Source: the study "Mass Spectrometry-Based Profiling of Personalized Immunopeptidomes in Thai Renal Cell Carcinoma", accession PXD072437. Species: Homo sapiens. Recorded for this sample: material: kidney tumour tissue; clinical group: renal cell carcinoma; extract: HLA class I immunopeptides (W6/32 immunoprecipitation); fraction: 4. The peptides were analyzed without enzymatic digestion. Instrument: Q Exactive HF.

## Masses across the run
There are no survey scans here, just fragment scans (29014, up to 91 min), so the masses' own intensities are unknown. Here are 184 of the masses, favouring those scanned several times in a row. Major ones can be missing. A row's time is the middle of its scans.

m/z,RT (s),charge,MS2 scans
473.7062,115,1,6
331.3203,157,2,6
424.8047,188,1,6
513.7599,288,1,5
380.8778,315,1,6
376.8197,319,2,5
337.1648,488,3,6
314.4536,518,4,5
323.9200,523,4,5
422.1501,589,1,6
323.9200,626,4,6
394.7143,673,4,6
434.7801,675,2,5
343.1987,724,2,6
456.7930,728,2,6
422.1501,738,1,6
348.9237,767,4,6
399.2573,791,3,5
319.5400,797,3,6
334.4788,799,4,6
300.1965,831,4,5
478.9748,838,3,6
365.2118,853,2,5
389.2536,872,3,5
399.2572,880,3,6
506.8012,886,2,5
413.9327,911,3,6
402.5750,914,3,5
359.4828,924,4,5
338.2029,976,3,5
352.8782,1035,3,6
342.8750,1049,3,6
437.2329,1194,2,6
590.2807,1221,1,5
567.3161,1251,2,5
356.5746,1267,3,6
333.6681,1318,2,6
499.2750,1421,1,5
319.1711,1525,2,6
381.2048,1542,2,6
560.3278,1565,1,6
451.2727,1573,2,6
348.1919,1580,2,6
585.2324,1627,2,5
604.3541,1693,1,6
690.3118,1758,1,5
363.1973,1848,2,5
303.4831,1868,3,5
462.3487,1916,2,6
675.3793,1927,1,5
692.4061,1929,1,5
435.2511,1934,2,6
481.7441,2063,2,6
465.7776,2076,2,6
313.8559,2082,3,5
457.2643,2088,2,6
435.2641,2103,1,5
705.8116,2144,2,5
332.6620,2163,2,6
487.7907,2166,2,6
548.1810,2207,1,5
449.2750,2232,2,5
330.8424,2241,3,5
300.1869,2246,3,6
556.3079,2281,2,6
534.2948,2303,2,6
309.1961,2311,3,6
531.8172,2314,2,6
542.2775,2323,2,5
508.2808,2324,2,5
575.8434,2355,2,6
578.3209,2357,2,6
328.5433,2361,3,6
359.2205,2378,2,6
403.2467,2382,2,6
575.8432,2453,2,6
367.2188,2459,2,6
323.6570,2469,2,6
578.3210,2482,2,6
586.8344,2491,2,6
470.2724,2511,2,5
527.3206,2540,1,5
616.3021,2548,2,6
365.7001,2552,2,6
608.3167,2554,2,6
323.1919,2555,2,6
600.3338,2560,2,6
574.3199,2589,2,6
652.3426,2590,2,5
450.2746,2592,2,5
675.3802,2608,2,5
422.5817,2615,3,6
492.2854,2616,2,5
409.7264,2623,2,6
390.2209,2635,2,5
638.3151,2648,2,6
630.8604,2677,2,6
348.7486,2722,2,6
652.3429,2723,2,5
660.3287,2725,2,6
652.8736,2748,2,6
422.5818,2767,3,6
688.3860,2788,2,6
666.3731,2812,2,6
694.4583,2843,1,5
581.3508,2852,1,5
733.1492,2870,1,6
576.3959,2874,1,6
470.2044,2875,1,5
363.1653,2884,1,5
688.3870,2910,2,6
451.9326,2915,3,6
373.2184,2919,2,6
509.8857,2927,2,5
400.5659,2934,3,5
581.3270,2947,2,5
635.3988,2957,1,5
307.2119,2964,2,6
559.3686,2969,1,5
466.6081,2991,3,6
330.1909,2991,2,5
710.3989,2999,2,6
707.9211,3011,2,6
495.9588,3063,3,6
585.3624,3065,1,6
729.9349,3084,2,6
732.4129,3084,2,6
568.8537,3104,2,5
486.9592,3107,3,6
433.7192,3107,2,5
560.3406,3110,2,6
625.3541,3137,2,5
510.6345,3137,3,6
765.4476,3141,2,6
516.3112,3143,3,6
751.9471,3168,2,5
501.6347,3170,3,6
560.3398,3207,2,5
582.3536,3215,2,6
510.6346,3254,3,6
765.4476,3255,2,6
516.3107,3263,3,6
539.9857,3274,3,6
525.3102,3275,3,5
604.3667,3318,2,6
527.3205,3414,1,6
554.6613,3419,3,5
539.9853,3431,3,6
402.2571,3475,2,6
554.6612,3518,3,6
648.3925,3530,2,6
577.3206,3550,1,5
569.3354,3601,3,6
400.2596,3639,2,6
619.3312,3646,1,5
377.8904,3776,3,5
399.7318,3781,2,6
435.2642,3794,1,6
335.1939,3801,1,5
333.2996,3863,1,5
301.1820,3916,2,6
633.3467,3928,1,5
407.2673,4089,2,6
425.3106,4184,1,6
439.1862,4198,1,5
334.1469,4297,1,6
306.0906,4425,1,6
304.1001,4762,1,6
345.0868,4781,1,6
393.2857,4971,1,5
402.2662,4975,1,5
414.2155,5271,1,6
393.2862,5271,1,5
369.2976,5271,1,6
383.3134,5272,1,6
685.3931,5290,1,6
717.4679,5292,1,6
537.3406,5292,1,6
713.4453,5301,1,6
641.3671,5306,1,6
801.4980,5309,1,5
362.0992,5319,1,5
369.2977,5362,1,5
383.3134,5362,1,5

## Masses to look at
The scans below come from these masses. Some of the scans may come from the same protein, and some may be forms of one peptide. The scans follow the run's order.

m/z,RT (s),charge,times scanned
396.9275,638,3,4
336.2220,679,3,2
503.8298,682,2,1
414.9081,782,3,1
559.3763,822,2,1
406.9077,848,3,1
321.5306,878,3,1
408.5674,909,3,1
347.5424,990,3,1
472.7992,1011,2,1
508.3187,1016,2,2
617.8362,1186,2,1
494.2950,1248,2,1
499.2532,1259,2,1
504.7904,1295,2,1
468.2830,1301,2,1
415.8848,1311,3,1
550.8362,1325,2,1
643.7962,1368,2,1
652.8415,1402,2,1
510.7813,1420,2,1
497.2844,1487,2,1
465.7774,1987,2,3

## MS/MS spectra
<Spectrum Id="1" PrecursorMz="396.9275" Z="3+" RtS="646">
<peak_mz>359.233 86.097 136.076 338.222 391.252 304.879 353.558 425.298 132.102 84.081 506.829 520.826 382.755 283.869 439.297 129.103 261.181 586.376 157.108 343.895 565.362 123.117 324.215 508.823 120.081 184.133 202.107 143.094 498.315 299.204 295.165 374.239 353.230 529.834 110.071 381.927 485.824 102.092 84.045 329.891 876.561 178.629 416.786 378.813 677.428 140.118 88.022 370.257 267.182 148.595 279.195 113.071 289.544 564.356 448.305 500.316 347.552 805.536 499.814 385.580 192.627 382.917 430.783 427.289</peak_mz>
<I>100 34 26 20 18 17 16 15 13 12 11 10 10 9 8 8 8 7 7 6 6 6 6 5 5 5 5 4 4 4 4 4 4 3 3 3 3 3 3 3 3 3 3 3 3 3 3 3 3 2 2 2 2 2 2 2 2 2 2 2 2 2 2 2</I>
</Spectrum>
Putative IDs:
1) RRAKLRLYL (99%)
From: Max dimerization protein 4 (MXD4, Q14582)
Interpreted peaks: L/I immonium (86.097); Y immonium (136.076); p-17^3 (391.252); y_1 (132.102); K-17 immonium (84.081); b_8-17^2 (520.826); b_6-17^2 (382.755); b_7-17^2 (439.297); b_2^2 (157.108); y_2 (295.165); y_7 (876.561); y_5 (677.428); b_2-17^2 (148.595); y_4 (564.356); y_6 (805.536); b_3^2 (192.627)

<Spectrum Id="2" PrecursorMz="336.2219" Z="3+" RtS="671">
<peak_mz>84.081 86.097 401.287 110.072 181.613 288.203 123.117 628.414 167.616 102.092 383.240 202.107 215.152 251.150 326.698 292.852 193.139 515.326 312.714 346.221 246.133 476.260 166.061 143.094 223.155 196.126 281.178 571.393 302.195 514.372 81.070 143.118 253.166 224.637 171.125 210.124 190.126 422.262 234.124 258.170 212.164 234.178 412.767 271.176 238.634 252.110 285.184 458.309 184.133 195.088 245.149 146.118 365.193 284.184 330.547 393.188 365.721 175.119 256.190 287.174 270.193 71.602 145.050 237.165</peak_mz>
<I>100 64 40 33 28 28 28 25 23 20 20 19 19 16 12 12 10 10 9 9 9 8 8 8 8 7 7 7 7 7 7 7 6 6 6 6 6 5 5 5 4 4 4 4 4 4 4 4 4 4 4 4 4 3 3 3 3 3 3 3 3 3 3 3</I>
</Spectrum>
Putative IDs:
1) KLHGGILRI (99%)
From: Prolyl hydroxylase EGLN3 (EGLN3, Q9H6Z9)
Interpreted peaks: K-17 immonium (84.081); L/I immonium (86.097); y_3 (401.287); H immonium (110.072); b_3-17^2 (181.613); y_2 (288.203); y_6 (628.414); y_7^2 (383.240); b_5-17 (476.260); y_5 (571.393); y_4 (514.372); b_4-17^2 (210.124); b_3^2 (190.126); y_2-17 (271.176); b_5-17^2 (238.634); int HGG (252.110); int LHGG (365.193); p-17^3 (330.547); y_2-18 (270.193)

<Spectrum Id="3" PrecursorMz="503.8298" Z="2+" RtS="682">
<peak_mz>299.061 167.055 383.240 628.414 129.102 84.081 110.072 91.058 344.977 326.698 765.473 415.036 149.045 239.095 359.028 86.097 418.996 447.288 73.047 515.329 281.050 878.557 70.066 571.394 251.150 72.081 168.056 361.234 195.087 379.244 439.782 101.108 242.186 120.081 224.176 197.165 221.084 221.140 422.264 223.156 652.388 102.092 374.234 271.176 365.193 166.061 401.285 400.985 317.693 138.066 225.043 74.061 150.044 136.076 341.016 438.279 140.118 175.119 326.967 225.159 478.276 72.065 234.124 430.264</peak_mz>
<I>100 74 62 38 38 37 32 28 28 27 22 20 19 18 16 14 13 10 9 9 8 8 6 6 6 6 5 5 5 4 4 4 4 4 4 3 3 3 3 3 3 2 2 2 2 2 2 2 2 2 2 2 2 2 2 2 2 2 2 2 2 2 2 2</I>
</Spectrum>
The same neutral mass as scan 2, in a different charge state and at about the same time. Shared peaks include scan 2's y_3, y_5, y_6 and y_7^2.
Putative IDs:
1) KLHGGILRI (99%)
From: Prolyl hydroxylase EGLN3 (EGLN3, Q9H6Z9)
Interpreted peaks: y_7^2 (383.240); y_6 (628.414); K-17 immonium (84.081); H immonium (110.072); y_7 (765.473); L/I immonium (86.097); y_8 (878.557); y_5 (571.394); b_3-18 (361.234); b_3 (379.244); y_8^2 (439.782); a_1 (101.108); b_2 (242.186); b_2-18 (224.176); y_2-17 (271.176); int LHGG (365.193); y_3 (401.285); b_8^2 (438.279); b_2-17 (225.159)

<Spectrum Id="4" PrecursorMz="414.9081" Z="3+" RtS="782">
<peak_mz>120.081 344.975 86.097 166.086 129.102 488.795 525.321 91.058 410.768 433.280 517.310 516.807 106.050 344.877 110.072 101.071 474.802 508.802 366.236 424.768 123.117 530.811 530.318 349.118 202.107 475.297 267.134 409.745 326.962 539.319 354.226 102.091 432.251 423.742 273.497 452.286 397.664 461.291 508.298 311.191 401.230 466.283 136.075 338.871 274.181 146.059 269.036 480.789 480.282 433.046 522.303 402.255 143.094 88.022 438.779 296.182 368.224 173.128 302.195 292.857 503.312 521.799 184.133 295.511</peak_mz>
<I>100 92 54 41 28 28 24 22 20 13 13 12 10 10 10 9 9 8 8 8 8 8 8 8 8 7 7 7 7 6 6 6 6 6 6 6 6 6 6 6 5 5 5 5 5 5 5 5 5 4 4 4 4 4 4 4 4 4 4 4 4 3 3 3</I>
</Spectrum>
Putative IDs:
1) FRRKFIQTF (95%)
From: DNA-dependent protein kinase catalytic subunit (PRKDC, P78527)
Interpreted peaks: F immonium (120.081); L/I immonium (86.097); y_1 (166.086); b_7^2 (488.795); int KFIQ (517.310); Q immonium (101.071); b_6^2 (424.768); b_8-17^2 (530.811); b_8-18^2 (530.318); y_2 (267.134); b_8^2 (539.319); b_7-17^2 (480.282); b_5^2 (368.224)

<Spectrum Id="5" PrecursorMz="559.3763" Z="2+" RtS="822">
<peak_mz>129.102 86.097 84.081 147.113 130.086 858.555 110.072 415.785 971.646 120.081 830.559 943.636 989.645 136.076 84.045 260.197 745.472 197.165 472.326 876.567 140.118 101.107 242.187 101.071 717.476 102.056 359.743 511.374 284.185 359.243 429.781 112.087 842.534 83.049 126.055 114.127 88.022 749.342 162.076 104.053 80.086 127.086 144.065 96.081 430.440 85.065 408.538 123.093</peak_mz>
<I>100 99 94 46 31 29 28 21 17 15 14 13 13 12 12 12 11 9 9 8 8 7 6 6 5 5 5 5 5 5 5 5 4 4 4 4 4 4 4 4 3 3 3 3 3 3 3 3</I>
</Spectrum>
Putative IDs:
1) KIIRSFLLK (99%)
From: Patatin-like phospholipase domain-containing protein 2 (PNPLA2, Q96AD5)
Interpreted peaks: y_1-18 (129.102); L/I immonium (86.097); K-17 immonium (84.081); y_1 (147.113); y_1-17 (130.086); b_7 (858.555); b_8 (971.646); F immonium (120.081); a_7 (830.559); y_8 (989.645); y_2 (260.197); b_6 (745.472); y_7 (876.567); a_1 (101.107); b_2 (242.187); a_6 (717.476); b_4 (511.374); b_7^2 (429.781); R-17 immonium (112.087)

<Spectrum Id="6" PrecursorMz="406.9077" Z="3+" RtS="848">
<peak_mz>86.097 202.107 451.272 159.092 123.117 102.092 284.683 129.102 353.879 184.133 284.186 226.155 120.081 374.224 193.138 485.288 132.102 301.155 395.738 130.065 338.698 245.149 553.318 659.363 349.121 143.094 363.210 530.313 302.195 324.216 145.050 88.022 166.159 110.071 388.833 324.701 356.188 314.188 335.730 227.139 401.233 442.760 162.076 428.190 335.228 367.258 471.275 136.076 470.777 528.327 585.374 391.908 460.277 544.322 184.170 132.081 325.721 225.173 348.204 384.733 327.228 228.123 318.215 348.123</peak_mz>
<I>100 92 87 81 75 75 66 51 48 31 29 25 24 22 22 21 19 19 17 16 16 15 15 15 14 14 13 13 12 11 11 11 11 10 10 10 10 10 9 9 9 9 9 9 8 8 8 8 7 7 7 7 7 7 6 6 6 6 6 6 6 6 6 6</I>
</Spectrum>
Putative IDs:
1) RRYLSPKWI (85%)
2) something unlisted (15%)
From: Eukaryotic initiation factor 4A-II (EIF4A2, Q14240)
Interpreted peaks: L/I immonium (86.097); b_7^2 (451.272); W immonium (159.092); y_1 (132.102); b_5^2 (338.698); b_5-17 (659.363); p-17^3 (401.233); b_7-17^2 (442.760); Y immonium (136.076); b_8^2 (544.322)

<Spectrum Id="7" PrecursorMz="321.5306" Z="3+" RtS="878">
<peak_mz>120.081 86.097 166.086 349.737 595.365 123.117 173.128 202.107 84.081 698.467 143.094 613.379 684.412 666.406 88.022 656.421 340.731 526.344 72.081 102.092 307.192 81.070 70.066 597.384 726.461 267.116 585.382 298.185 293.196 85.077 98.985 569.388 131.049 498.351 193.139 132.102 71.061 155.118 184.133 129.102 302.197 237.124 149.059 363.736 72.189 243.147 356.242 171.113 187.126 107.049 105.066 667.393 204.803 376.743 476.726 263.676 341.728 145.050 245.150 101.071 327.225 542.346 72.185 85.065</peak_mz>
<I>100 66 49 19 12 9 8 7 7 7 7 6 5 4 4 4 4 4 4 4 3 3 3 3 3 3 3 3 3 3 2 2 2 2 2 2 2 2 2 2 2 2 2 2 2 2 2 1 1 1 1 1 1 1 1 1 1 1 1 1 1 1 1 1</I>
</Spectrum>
Putative IDs:
1) KRLGASLAF (95%)
From: DNA-dependent protein kinase catalytic subunit (PRKDC, P78527)
Interpreted peaks: F immonium (120.081); L/I immonium (86.097); y_1 (166.086); b_6-18 (595.365); K-17 immonium (84.081); a_7 (698.467); b_6 (613.379); b_5 (526.344); b_6^2 (307.192); b_7 (726.461); a_6 (585.382); b_6-18^2 (298.185); a_5 (498.351); y_2 (237.124); b_7^2 (363.736); int LG (171.113); b_5^2 (263.676)

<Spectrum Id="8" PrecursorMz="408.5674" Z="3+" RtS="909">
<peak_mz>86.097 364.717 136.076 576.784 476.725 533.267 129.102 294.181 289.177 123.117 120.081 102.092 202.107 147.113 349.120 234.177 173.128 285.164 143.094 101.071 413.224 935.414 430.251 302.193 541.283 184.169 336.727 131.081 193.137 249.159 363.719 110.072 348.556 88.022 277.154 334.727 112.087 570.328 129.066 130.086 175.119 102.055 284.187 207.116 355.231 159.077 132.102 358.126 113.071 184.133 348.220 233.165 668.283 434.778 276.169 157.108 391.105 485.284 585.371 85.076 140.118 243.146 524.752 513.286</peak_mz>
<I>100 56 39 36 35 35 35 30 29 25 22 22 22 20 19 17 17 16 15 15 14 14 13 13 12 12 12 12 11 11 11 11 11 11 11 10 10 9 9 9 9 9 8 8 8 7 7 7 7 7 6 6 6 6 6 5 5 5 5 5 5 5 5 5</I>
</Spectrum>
Putative IDs:
1) RQQQLYIFK (99%)
From: Matrix metalloproteinase-28 (MMP28, Q9H239)
Interpreted peaks: L/I immonium (86.097); Y immonium (136.076); int QQLY (533.267); y_1-18 (129.102); y_2 (294.181); F immonium (120.081); y_1 (147.113); b_2 (285.164); Q immonium (101.071); b_3 (413.224); b_4 (541.283); y_2-17 (277.154); R-17 immonium (112.087); y_4 (570.328); y_1-17 (130.086); b_3^2 (207.116); y_2-18 (276.169); a_4 (513.286)

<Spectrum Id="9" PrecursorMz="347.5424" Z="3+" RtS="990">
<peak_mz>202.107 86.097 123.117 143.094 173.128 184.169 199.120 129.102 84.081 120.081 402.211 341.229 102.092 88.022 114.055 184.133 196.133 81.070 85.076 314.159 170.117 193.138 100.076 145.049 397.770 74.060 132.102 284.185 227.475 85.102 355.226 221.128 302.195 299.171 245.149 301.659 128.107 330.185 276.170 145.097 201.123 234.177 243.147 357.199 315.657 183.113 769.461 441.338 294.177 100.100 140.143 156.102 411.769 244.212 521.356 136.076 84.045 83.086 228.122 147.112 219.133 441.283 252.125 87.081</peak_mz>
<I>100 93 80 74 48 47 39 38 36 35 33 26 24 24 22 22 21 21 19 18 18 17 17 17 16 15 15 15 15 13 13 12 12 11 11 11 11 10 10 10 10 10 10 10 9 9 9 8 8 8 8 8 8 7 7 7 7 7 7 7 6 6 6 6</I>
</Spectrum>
Putative IDs: no confident match

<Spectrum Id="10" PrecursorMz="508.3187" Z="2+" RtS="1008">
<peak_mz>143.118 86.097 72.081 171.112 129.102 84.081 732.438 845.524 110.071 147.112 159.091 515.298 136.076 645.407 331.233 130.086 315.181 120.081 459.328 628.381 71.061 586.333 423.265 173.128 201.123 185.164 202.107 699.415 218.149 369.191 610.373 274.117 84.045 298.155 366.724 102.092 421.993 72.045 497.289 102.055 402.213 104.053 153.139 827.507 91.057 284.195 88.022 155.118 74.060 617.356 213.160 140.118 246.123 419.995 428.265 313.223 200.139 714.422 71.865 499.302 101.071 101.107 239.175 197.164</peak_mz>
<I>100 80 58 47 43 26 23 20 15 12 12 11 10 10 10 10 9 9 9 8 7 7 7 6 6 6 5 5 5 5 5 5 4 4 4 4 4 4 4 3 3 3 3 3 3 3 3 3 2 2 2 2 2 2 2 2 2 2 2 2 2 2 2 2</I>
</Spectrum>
Putative IDs:
1) AVLSWKLAK (99%)
From: Small integral membrane protein 15 (SMIM15, Q7Z3B0)
Interpreted peaks: a_2 (143.118); L/I immonium (86.097); V immonium (72.081); b_2 (171.112); y_1-18 (129.102); K-17 immonium (84.081); y_6 (732.438); y_7 (845.524); y_1 (147.112); W immonium (159.091); int LSWK (515.298); y_5 (645.407); y_3 (331.233); y_1-17 (130.086); int WK (315.181); y_4 (459.328); y_5-17 (628.381); y_7^2 (423.265); y_2-17 (201.123); int VL-28 (185.164); y_2 (218.149); int SW (274.117); y_6^2 (366.724); int SWK (402.213); y_7-18 (827.507); b_3 (284.195); int VL (213.160); int SW-28 (246.123); int WKL (428.265); y_3-18 (313.223); y_2-18 (200.139); y_6-18 (714.422); int WKLA (499.302); K immonium (101.107)

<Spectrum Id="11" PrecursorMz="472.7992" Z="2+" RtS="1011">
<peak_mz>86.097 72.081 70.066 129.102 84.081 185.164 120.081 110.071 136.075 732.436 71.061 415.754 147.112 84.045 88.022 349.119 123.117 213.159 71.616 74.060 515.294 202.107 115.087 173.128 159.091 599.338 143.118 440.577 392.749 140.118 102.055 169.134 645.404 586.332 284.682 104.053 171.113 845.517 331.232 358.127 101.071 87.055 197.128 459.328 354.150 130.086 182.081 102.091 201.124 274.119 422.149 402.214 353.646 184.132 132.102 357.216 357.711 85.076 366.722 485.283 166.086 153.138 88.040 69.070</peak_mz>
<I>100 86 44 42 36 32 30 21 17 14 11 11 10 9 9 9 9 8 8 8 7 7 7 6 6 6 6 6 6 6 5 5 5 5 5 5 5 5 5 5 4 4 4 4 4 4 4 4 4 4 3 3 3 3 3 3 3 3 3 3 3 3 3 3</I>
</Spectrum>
Compared with scan 10, this peptide measures about 71.04 Da lighter. Shared peaks include that scan's y_1, y_3, y_4, y_5, y_6, y_6^2 and y_7. Moved by the same mass: scan 10's b_3 to 213.159 (b_2 here).
Putative IDs:
1) VLSWKLAK (99%)
From: Small integral membrane protein 15 (SMIM15, Q7Z3B0)
Interpreted peaks: L/I immonium (86.097); V immonium (72.081); y_1-18 (129.102); K-17 immonium (84.081); a_2 (185.164); y_6 (732.436); y_1 (147.112); b_2 (213.159); int LSWK (515.294); W immonium (159.091); y_5 (645.404); y_7 (845.517); y_3 (331.232); y_4 (459.328); y_1-17 (130.086); y_2-17 (201.124); int SW (274.119); int SWK (402.214); y_6^2 (366.722)

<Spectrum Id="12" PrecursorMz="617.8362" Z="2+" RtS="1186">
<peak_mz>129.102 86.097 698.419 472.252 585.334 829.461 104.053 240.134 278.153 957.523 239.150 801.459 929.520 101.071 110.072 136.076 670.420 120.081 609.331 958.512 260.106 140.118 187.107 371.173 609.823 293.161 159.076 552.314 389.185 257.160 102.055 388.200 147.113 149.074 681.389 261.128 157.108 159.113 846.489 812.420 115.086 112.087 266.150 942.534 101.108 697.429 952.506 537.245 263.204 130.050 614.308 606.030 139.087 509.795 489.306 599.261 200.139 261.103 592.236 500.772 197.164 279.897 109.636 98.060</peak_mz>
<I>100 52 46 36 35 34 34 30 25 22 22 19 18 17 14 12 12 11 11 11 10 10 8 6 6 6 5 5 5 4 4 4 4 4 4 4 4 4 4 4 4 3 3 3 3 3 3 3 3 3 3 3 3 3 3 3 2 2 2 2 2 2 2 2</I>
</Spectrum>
Putative IDs:
1) RVTDIIMQKM (99%)
From: Kinesin-like protein KIF21A (KIF21A, Q7Z4S6)
Interpreted peaks: L/I immonium (86.097); b_6 (698.419); b_4 (472.252); b_5 (585.334); b_7 (829.461); M immonium (104.053); y_2 (278.153); b_8 (957.523); b_2-17 (239.150); a_8 (929.520); Q immonium (101.071); int MQ (260.106); y_3-17 (389.185); int QK (257.160); y_3-18 (388.200); b_6-17 (681.389); y_2-17 (261.128); R-17 immonium (112.087); K immonium (101.108)

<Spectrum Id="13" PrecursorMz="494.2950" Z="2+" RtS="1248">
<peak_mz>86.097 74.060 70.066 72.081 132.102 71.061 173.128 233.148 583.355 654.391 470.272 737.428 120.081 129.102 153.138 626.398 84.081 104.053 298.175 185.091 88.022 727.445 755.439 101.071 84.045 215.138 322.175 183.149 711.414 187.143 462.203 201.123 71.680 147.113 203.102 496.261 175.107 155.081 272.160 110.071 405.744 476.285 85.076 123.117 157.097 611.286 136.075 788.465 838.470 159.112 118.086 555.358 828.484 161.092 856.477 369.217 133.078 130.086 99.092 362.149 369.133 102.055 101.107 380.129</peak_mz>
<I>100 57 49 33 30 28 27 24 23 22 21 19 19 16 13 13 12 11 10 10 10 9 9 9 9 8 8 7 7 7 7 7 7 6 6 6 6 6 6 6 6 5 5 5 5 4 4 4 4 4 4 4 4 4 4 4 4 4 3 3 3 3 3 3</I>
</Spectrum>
Putative IDs:
1) RAIELATTL (99%)
From: N-alpha-acetyltransferase 15, NatA auxiliary subunit (NAA15, Q9BXJ9)
Interpreted peaks: L/I immonium (86.097); T immonium (74.060); y_1 (132.102); y_2 (233.148); b_5 (583.355); b_6 (654.391); b_4 (470.272); b_7-18 (737.428); a_6 (626.398); a_7 (727.445); b_7 (755.439); E-18 immonium (84.045); y_2-18 (215.138); b_8-18 (838.470); a_5 (555.358); b_8 (856.477); b_7-18^2 (369.217); E immonium (102.055)

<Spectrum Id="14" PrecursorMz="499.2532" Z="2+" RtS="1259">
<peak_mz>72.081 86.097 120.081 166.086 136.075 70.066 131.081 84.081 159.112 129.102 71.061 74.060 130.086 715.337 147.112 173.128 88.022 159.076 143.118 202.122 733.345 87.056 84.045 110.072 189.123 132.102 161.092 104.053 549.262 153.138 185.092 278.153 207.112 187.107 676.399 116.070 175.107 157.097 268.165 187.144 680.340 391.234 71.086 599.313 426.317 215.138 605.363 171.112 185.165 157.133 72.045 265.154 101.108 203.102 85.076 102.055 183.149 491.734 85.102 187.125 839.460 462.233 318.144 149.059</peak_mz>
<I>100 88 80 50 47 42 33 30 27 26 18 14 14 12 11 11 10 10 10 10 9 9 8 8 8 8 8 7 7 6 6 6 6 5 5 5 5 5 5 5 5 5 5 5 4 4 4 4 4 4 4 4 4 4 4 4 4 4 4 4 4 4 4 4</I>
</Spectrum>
Putative IDs:
1) KAFDSPSVF (95%)
From: Zinc finger protein 44 (ZNF44, P15621)
Interpreted peaks: V immonium (72.081); F immonium (120.081); y_1 (166.086); P immonium (70.066); K-17 immonium (84.081); b_7-18 (715.337); b_7 (733.345); b_5 (549.262); y_2 (265.154); a_1 (101.108); b_4 (462.233)

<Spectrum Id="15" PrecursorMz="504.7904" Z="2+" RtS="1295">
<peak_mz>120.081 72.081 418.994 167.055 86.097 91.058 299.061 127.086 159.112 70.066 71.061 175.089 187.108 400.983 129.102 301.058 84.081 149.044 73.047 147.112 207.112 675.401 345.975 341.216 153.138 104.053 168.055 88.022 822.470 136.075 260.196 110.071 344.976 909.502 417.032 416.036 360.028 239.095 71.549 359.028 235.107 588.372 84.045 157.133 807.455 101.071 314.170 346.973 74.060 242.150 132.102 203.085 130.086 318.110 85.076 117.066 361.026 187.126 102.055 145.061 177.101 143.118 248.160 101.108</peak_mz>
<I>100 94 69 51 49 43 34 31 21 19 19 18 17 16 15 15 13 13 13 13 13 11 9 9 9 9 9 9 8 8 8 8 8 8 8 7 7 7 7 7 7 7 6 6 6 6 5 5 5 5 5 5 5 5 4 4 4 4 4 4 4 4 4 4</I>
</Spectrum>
Putative IDs:
1) VSFSSLQIK (99%)
From: Hepatitis A virus cellular receptor 1 (HAVCR1, Q96D42)
Interpreted peaks: F immonium (120.081); V immonium (72.081); L/I immonium (86.097); a_2 (159.112); b_2 (187.108); y_1-18 (129.102); K-17 immonium (84.081); y_1 (147.112); y_6 (675.401); y_7 (822.470); y_2 (260.196); y_8 (909.502); y_5 (588.372); Q-17 immonium (84.045); Q immonium (101.071); y_1-17 (130.086); K immonium (101.108)

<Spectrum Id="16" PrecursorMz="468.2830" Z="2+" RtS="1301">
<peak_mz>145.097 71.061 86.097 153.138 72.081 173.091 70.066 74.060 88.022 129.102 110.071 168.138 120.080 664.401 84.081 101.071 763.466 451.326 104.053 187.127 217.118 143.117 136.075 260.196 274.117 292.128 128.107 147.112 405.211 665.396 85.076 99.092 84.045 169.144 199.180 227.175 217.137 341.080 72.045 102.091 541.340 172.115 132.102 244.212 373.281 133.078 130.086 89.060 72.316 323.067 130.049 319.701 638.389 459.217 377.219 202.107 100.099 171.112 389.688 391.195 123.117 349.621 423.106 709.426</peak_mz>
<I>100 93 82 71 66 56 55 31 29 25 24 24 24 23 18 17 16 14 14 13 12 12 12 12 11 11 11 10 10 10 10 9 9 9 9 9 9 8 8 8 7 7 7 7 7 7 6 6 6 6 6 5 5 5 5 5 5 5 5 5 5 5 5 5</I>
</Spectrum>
Putative IDs:
1) TAVGSFILK (99%)
From: Anaphase-promoting complex subunit 4 (ANAPC4, Q9UJX5)
Interpreted peaks: a_2 (145.097); L/I immonium (86.097); V immonium (72.081); b_2 (173.091); a_1 (74.060); y_1-18 (129.102); F immonium (120.080); y_6 (664.401); K-17 immonium (84.081); y_7 (763.466); y_2 (260.196); int GSF-18 (274.117); int GSF (292.128); y_1 (147.112); int GSFI (405.211); y_3 (373.281); y_1-17 (130.086); int VGSF (391.195)

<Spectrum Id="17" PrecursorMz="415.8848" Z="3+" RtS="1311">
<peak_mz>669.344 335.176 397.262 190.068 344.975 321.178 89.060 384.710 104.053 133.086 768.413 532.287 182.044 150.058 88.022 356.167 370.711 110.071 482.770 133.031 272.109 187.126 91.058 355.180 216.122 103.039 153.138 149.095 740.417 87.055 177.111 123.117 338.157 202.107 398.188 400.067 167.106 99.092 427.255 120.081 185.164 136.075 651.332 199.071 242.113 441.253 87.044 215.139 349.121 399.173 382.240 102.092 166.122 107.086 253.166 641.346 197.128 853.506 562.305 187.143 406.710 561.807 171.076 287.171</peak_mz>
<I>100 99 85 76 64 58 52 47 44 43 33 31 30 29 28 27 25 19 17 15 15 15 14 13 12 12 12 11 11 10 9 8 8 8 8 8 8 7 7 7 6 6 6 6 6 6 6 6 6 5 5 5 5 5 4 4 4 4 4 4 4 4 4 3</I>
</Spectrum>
Putative IDs:
1) IRFDHVITNM (99%)
From: Complement C1q subcomponent subunit B (C1QB, P02746)
Interpreted peaks: b_5 (669.344); b_5^2 (335.176); b_6^2 (384.710); M immonium (104.053); b_6 (768.413); b_4 (532.287); y_1 (150.058); H immonium (110.071); b_8-18^2 (482.770); a_6 (740.417); N immonium (87.055); F immonium (120.081); b_5-18 (651.332); b_7^2 (441.253); b_2-17 (253.166); a_5 (641.346)

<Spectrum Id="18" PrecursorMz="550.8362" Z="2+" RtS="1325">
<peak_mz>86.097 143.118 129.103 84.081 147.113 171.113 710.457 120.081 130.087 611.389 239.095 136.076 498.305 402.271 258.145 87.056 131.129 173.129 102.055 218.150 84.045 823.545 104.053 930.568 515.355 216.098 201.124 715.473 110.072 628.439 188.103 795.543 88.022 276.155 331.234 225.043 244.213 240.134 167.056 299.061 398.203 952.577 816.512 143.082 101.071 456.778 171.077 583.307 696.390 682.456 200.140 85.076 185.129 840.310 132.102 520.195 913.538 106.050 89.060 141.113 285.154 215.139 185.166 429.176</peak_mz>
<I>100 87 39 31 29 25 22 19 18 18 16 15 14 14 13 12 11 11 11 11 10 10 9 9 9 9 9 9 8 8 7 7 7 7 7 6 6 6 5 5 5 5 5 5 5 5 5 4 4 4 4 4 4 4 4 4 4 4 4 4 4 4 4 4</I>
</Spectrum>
Putative IDs:
1) AVNTSLIALAK (99%)
From: Endoplasmic reticulum transmembrane helix translocase (ATP13A1, Q9HD20)
Interpreted peaks: L/I immonium (86.097); a_2 (143.118); y_1-18 (129.103); K-17 immonium (84.081); y_1 (147.113); b_2 (171.113); y_1-17 (130.087); y_4 (402.271); N immonium (87.056); y_2 (218.150); y_9 (930.568); y_5 (515.355); int NT (216.098); y_2-17 (201.124); y_7 (715.473); y_6 (628.439); int NT-28 (188.103); y_3 (331.234); y_8 (816.512); y_9-18^2 (456.778); y_2-18 (200.140); int IA (185.129); y_9-17 (913.538); b_3 (285.154)

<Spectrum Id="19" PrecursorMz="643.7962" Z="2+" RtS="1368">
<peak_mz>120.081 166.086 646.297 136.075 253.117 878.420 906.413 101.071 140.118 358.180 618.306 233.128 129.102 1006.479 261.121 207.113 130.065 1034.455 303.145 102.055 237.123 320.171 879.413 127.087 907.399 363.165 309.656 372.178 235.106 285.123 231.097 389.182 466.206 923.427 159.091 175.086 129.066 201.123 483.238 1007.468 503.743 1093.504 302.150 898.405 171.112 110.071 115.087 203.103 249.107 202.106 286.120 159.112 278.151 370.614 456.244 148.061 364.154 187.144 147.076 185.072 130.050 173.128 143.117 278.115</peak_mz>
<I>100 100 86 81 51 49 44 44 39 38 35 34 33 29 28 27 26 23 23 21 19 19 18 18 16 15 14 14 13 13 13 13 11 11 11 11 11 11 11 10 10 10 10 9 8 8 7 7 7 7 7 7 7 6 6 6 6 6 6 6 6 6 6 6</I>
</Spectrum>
Putative IDs:
1) YRYYPYQSF (99%)
From: Galectin-3-binding protein (LGALS3BP, Q08380)
Interpreted peaks: F immonium (120.081); y_1 (166.086); b_4 (646.297); Y immonium (136.075); y_2 (253.117); a_6 (878.420); b_6 (906.413); Q immonium (101.071); a_4 (618.306); int YP-28 (233.128); int YP (261.121); b_2-17 (303.145); b_2 (320.171); y_3-18 (363.165); b_5^2 (372.178); y_2-18 (235.106); int PYQ (389.182); b_3-17 (466.206); b_3 (483.238)

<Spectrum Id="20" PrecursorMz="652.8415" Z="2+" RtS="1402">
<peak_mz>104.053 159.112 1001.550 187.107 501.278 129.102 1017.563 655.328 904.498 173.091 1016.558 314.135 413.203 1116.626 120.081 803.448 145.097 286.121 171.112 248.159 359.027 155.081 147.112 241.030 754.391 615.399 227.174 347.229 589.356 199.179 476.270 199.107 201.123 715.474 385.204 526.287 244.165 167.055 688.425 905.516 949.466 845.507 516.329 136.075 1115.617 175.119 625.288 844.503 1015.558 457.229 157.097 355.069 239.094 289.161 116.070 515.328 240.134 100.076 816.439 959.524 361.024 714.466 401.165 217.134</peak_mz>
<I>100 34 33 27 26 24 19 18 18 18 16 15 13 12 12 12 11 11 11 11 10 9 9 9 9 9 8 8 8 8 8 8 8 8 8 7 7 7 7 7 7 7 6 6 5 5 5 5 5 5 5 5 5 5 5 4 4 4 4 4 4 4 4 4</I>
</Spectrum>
Putative IDs:
1) ATMPTDVLEVTK (99%)
From: Eukaryotic initiation factor 4A-II (EIF4A2, Q14240)
Interpreted peaks: M immonium (104.053); y_9 (1001.550); y_9^2 (501.278); y_1-18 (129.102); int PTDVLE (655.328); y_8 (904.498); b_2 (173.091); int PTD (314.135); int PTDV (413.203); y_7 (803.448); a_2 (145.097); b_3-18 (286.121); int PT-28 (171.112); y_2 (248.159); b_2-18 (155.081); y_1 (147.112); y_3 (347.229); y_5 (589.356); y_4 (476.270); int PT (199.107); int VT (201.123); int PTDVL (526.287); y_6 (688.425); int DVLE (457.229)

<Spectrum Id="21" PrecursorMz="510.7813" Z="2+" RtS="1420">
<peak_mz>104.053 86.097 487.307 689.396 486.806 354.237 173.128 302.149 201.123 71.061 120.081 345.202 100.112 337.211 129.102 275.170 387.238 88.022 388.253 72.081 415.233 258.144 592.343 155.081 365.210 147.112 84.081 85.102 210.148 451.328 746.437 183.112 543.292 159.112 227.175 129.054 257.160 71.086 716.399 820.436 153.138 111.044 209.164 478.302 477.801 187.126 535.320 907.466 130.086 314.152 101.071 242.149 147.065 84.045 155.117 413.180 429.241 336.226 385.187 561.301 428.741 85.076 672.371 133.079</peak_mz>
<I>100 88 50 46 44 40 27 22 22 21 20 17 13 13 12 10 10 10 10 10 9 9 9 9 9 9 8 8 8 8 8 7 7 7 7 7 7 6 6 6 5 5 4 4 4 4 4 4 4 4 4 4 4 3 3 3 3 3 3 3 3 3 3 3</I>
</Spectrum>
Putative IDs:
1) LSMPGFIQK (99%)
From: CST complex subunit CTC1 (CTC1, Q2NKJ3)
Interpreted peaks: M immonium (104.053); L/I immonium (86.097); y_6 (689.396); a_2 (173.128); int PGF (302.149); b_2 (201.123); F immonium (120.081); y_6^2 (345.202); y_1-18 (129.102); y_2 (275.170); y_3 (388.253); int PGFI (415.233); y_2-17 (258.144); y_5 (592.343); int PG (155.081); y_1 (147.112); K-17 immonium (84.081); b_2-18 (183.112); int PGFIQ (543.292); y_2-18 (257.160); y_7 (820.436); y_4 (535.320); y_8 (907.466); y_1-17 (130.086); b_3-18 (314.152); Q immonium (101.071); int IQ (242.149); Q-17 immonium (84.045); y_6-17 (672.371)

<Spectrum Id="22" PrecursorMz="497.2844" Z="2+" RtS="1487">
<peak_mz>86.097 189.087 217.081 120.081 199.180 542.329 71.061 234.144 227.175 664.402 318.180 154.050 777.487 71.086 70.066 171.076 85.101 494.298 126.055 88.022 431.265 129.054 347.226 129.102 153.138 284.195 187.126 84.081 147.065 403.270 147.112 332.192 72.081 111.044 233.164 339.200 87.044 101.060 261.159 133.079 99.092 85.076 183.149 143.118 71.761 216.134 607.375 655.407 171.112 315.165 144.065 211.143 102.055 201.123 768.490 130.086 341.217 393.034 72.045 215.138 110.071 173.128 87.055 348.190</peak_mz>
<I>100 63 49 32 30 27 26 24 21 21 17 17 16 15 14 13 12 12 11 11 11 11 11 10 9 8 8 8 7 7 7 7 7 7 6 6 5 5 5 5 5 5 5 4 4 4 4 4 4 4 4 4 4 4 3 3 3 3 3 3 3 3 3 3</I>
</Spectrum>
Putative IDs:
1) TDLGIFIKS (99%)
From: Partitioning defective 3 homolog B (PARD3B, Q8TEW8)
Interpreted peaks: L/I immonium (86.097); a_2 (189.087); b_2 (217.081); F immonium (120.081); y_2 (234.144); y_6 (664.402); int GIF (318.180); y_7 (777.487); y_4 (494.298); int LGIF (431.265); y_3 (347.226); int LGI (284.195); K-17 immonium (84.081); int IF-28 (233.164); int IF (261.159); int LG-28 (143.118); y_2-18 (216.134); y_5 (607.375); int LG (171.112)

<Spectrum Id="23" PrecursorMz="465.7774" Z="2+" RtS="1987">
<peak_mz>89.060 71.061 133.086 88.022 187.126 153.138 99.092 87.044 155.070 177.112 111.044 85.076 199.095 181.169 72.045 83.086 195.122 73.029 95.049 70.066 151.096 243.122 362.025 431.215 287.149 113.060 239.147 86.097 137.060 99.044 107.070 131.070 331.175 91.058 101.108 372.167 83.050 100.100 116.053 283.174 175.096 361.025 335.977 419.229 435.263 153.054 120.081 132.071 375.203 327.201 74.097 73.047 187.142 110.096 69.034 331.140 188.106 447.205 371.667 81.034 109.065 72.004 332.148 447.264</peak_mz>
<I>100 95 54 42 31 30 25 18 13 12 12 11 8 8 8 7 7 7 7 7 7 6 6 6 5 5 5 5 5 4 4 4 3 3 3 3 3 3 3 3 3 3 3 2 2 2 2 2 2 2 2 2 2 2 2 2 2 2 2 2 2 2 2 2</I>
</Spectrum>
Putative IDs: unidentified

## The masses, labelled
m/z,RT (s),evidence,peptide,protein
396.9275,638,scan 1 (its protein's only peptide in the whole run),RRAKLRLYL,MXD4 (rests on one peptide)
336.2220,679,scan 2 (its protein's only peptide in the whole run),KLHGGILRI,EGLN3 (rests on one peptide)
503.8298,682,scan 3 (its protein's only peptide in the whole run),KLHGGILRI,EGLN3 (rests on one peptide)
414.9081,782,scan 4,FRRKFIQTF,PRKDC
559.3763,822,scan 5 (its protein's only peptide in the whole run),KIIRSFLLK,PNPLA2 (rests on one peptide)
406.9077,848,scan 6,RRYLSPKWI,EIF4A2
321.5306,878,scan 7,KRLGASLAF,PRKDC
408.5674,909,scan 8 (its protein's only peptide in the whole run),RQQQLYIFK,MMP28 (rests on one peptide)
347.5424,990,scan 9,not assigned,-
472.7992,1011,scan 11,VLSWKLAK,SMIM15
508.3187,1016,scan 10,AVLSWKLAK,SMIM15
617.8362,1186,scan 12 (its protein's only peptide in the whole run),RVTDIIMQKM,KIF21A (rests on one peptide)
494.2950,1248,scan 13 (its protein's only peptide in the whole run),RAIELATTL,NAA15 (rests on one peptide)
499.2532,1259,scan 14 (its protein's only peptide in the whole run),KAFDSPSVF,ZNF44 (rests on one peptide)
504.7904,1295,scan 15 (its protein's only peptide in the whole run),VSFSSLQIK,HAVCR1 (rests on one peptide)
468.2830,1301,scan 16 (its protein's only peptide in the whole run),TAVGSFILK,ANAPC4 (rests on one peptide)
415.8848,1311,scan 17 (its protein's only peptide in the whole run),IRFDHVITNM,C1QB (rests on one peptide)
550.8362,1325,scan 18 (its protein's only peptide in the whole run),AVNTSLIALAK,ATP13A1 (rests on one peptide)
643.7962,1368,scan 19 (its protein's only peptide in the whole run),YRYYPYQSF,LGALS3BP (rests on one peptide)
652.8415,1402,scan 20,ATMPTDVLEVTK,EIF4A2
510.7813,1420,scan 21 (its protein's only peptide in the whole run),LSMPGFIQK,CTC1 (rests on one peptide)
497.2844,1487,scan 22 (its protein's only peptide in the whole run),TDLGIFIKS,PARD3B (rests on one peptide)
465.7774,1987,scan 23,not assigned,-

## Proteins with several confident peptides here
- Scans 4 and 7: 2 peptides of DNA-dependent protein kinase catalytic subunit (PRKDC, P78527). These scans cover residues 1074-1082 and 3628-3636 of its 4128 residues.
- Scans 6 and 20: 2 peptides of Eukaryotic initiation factor 4A-II (EIF4A2, Q14240). These scans cover residues 169-177 and 215-226 of its 407 residues.
- Scans 10 and 11: 2 peptides of Small integral membrane protein 15 (SMIM15, Q7Z3B0). These scans cover residues 38-46 of its 74 residues.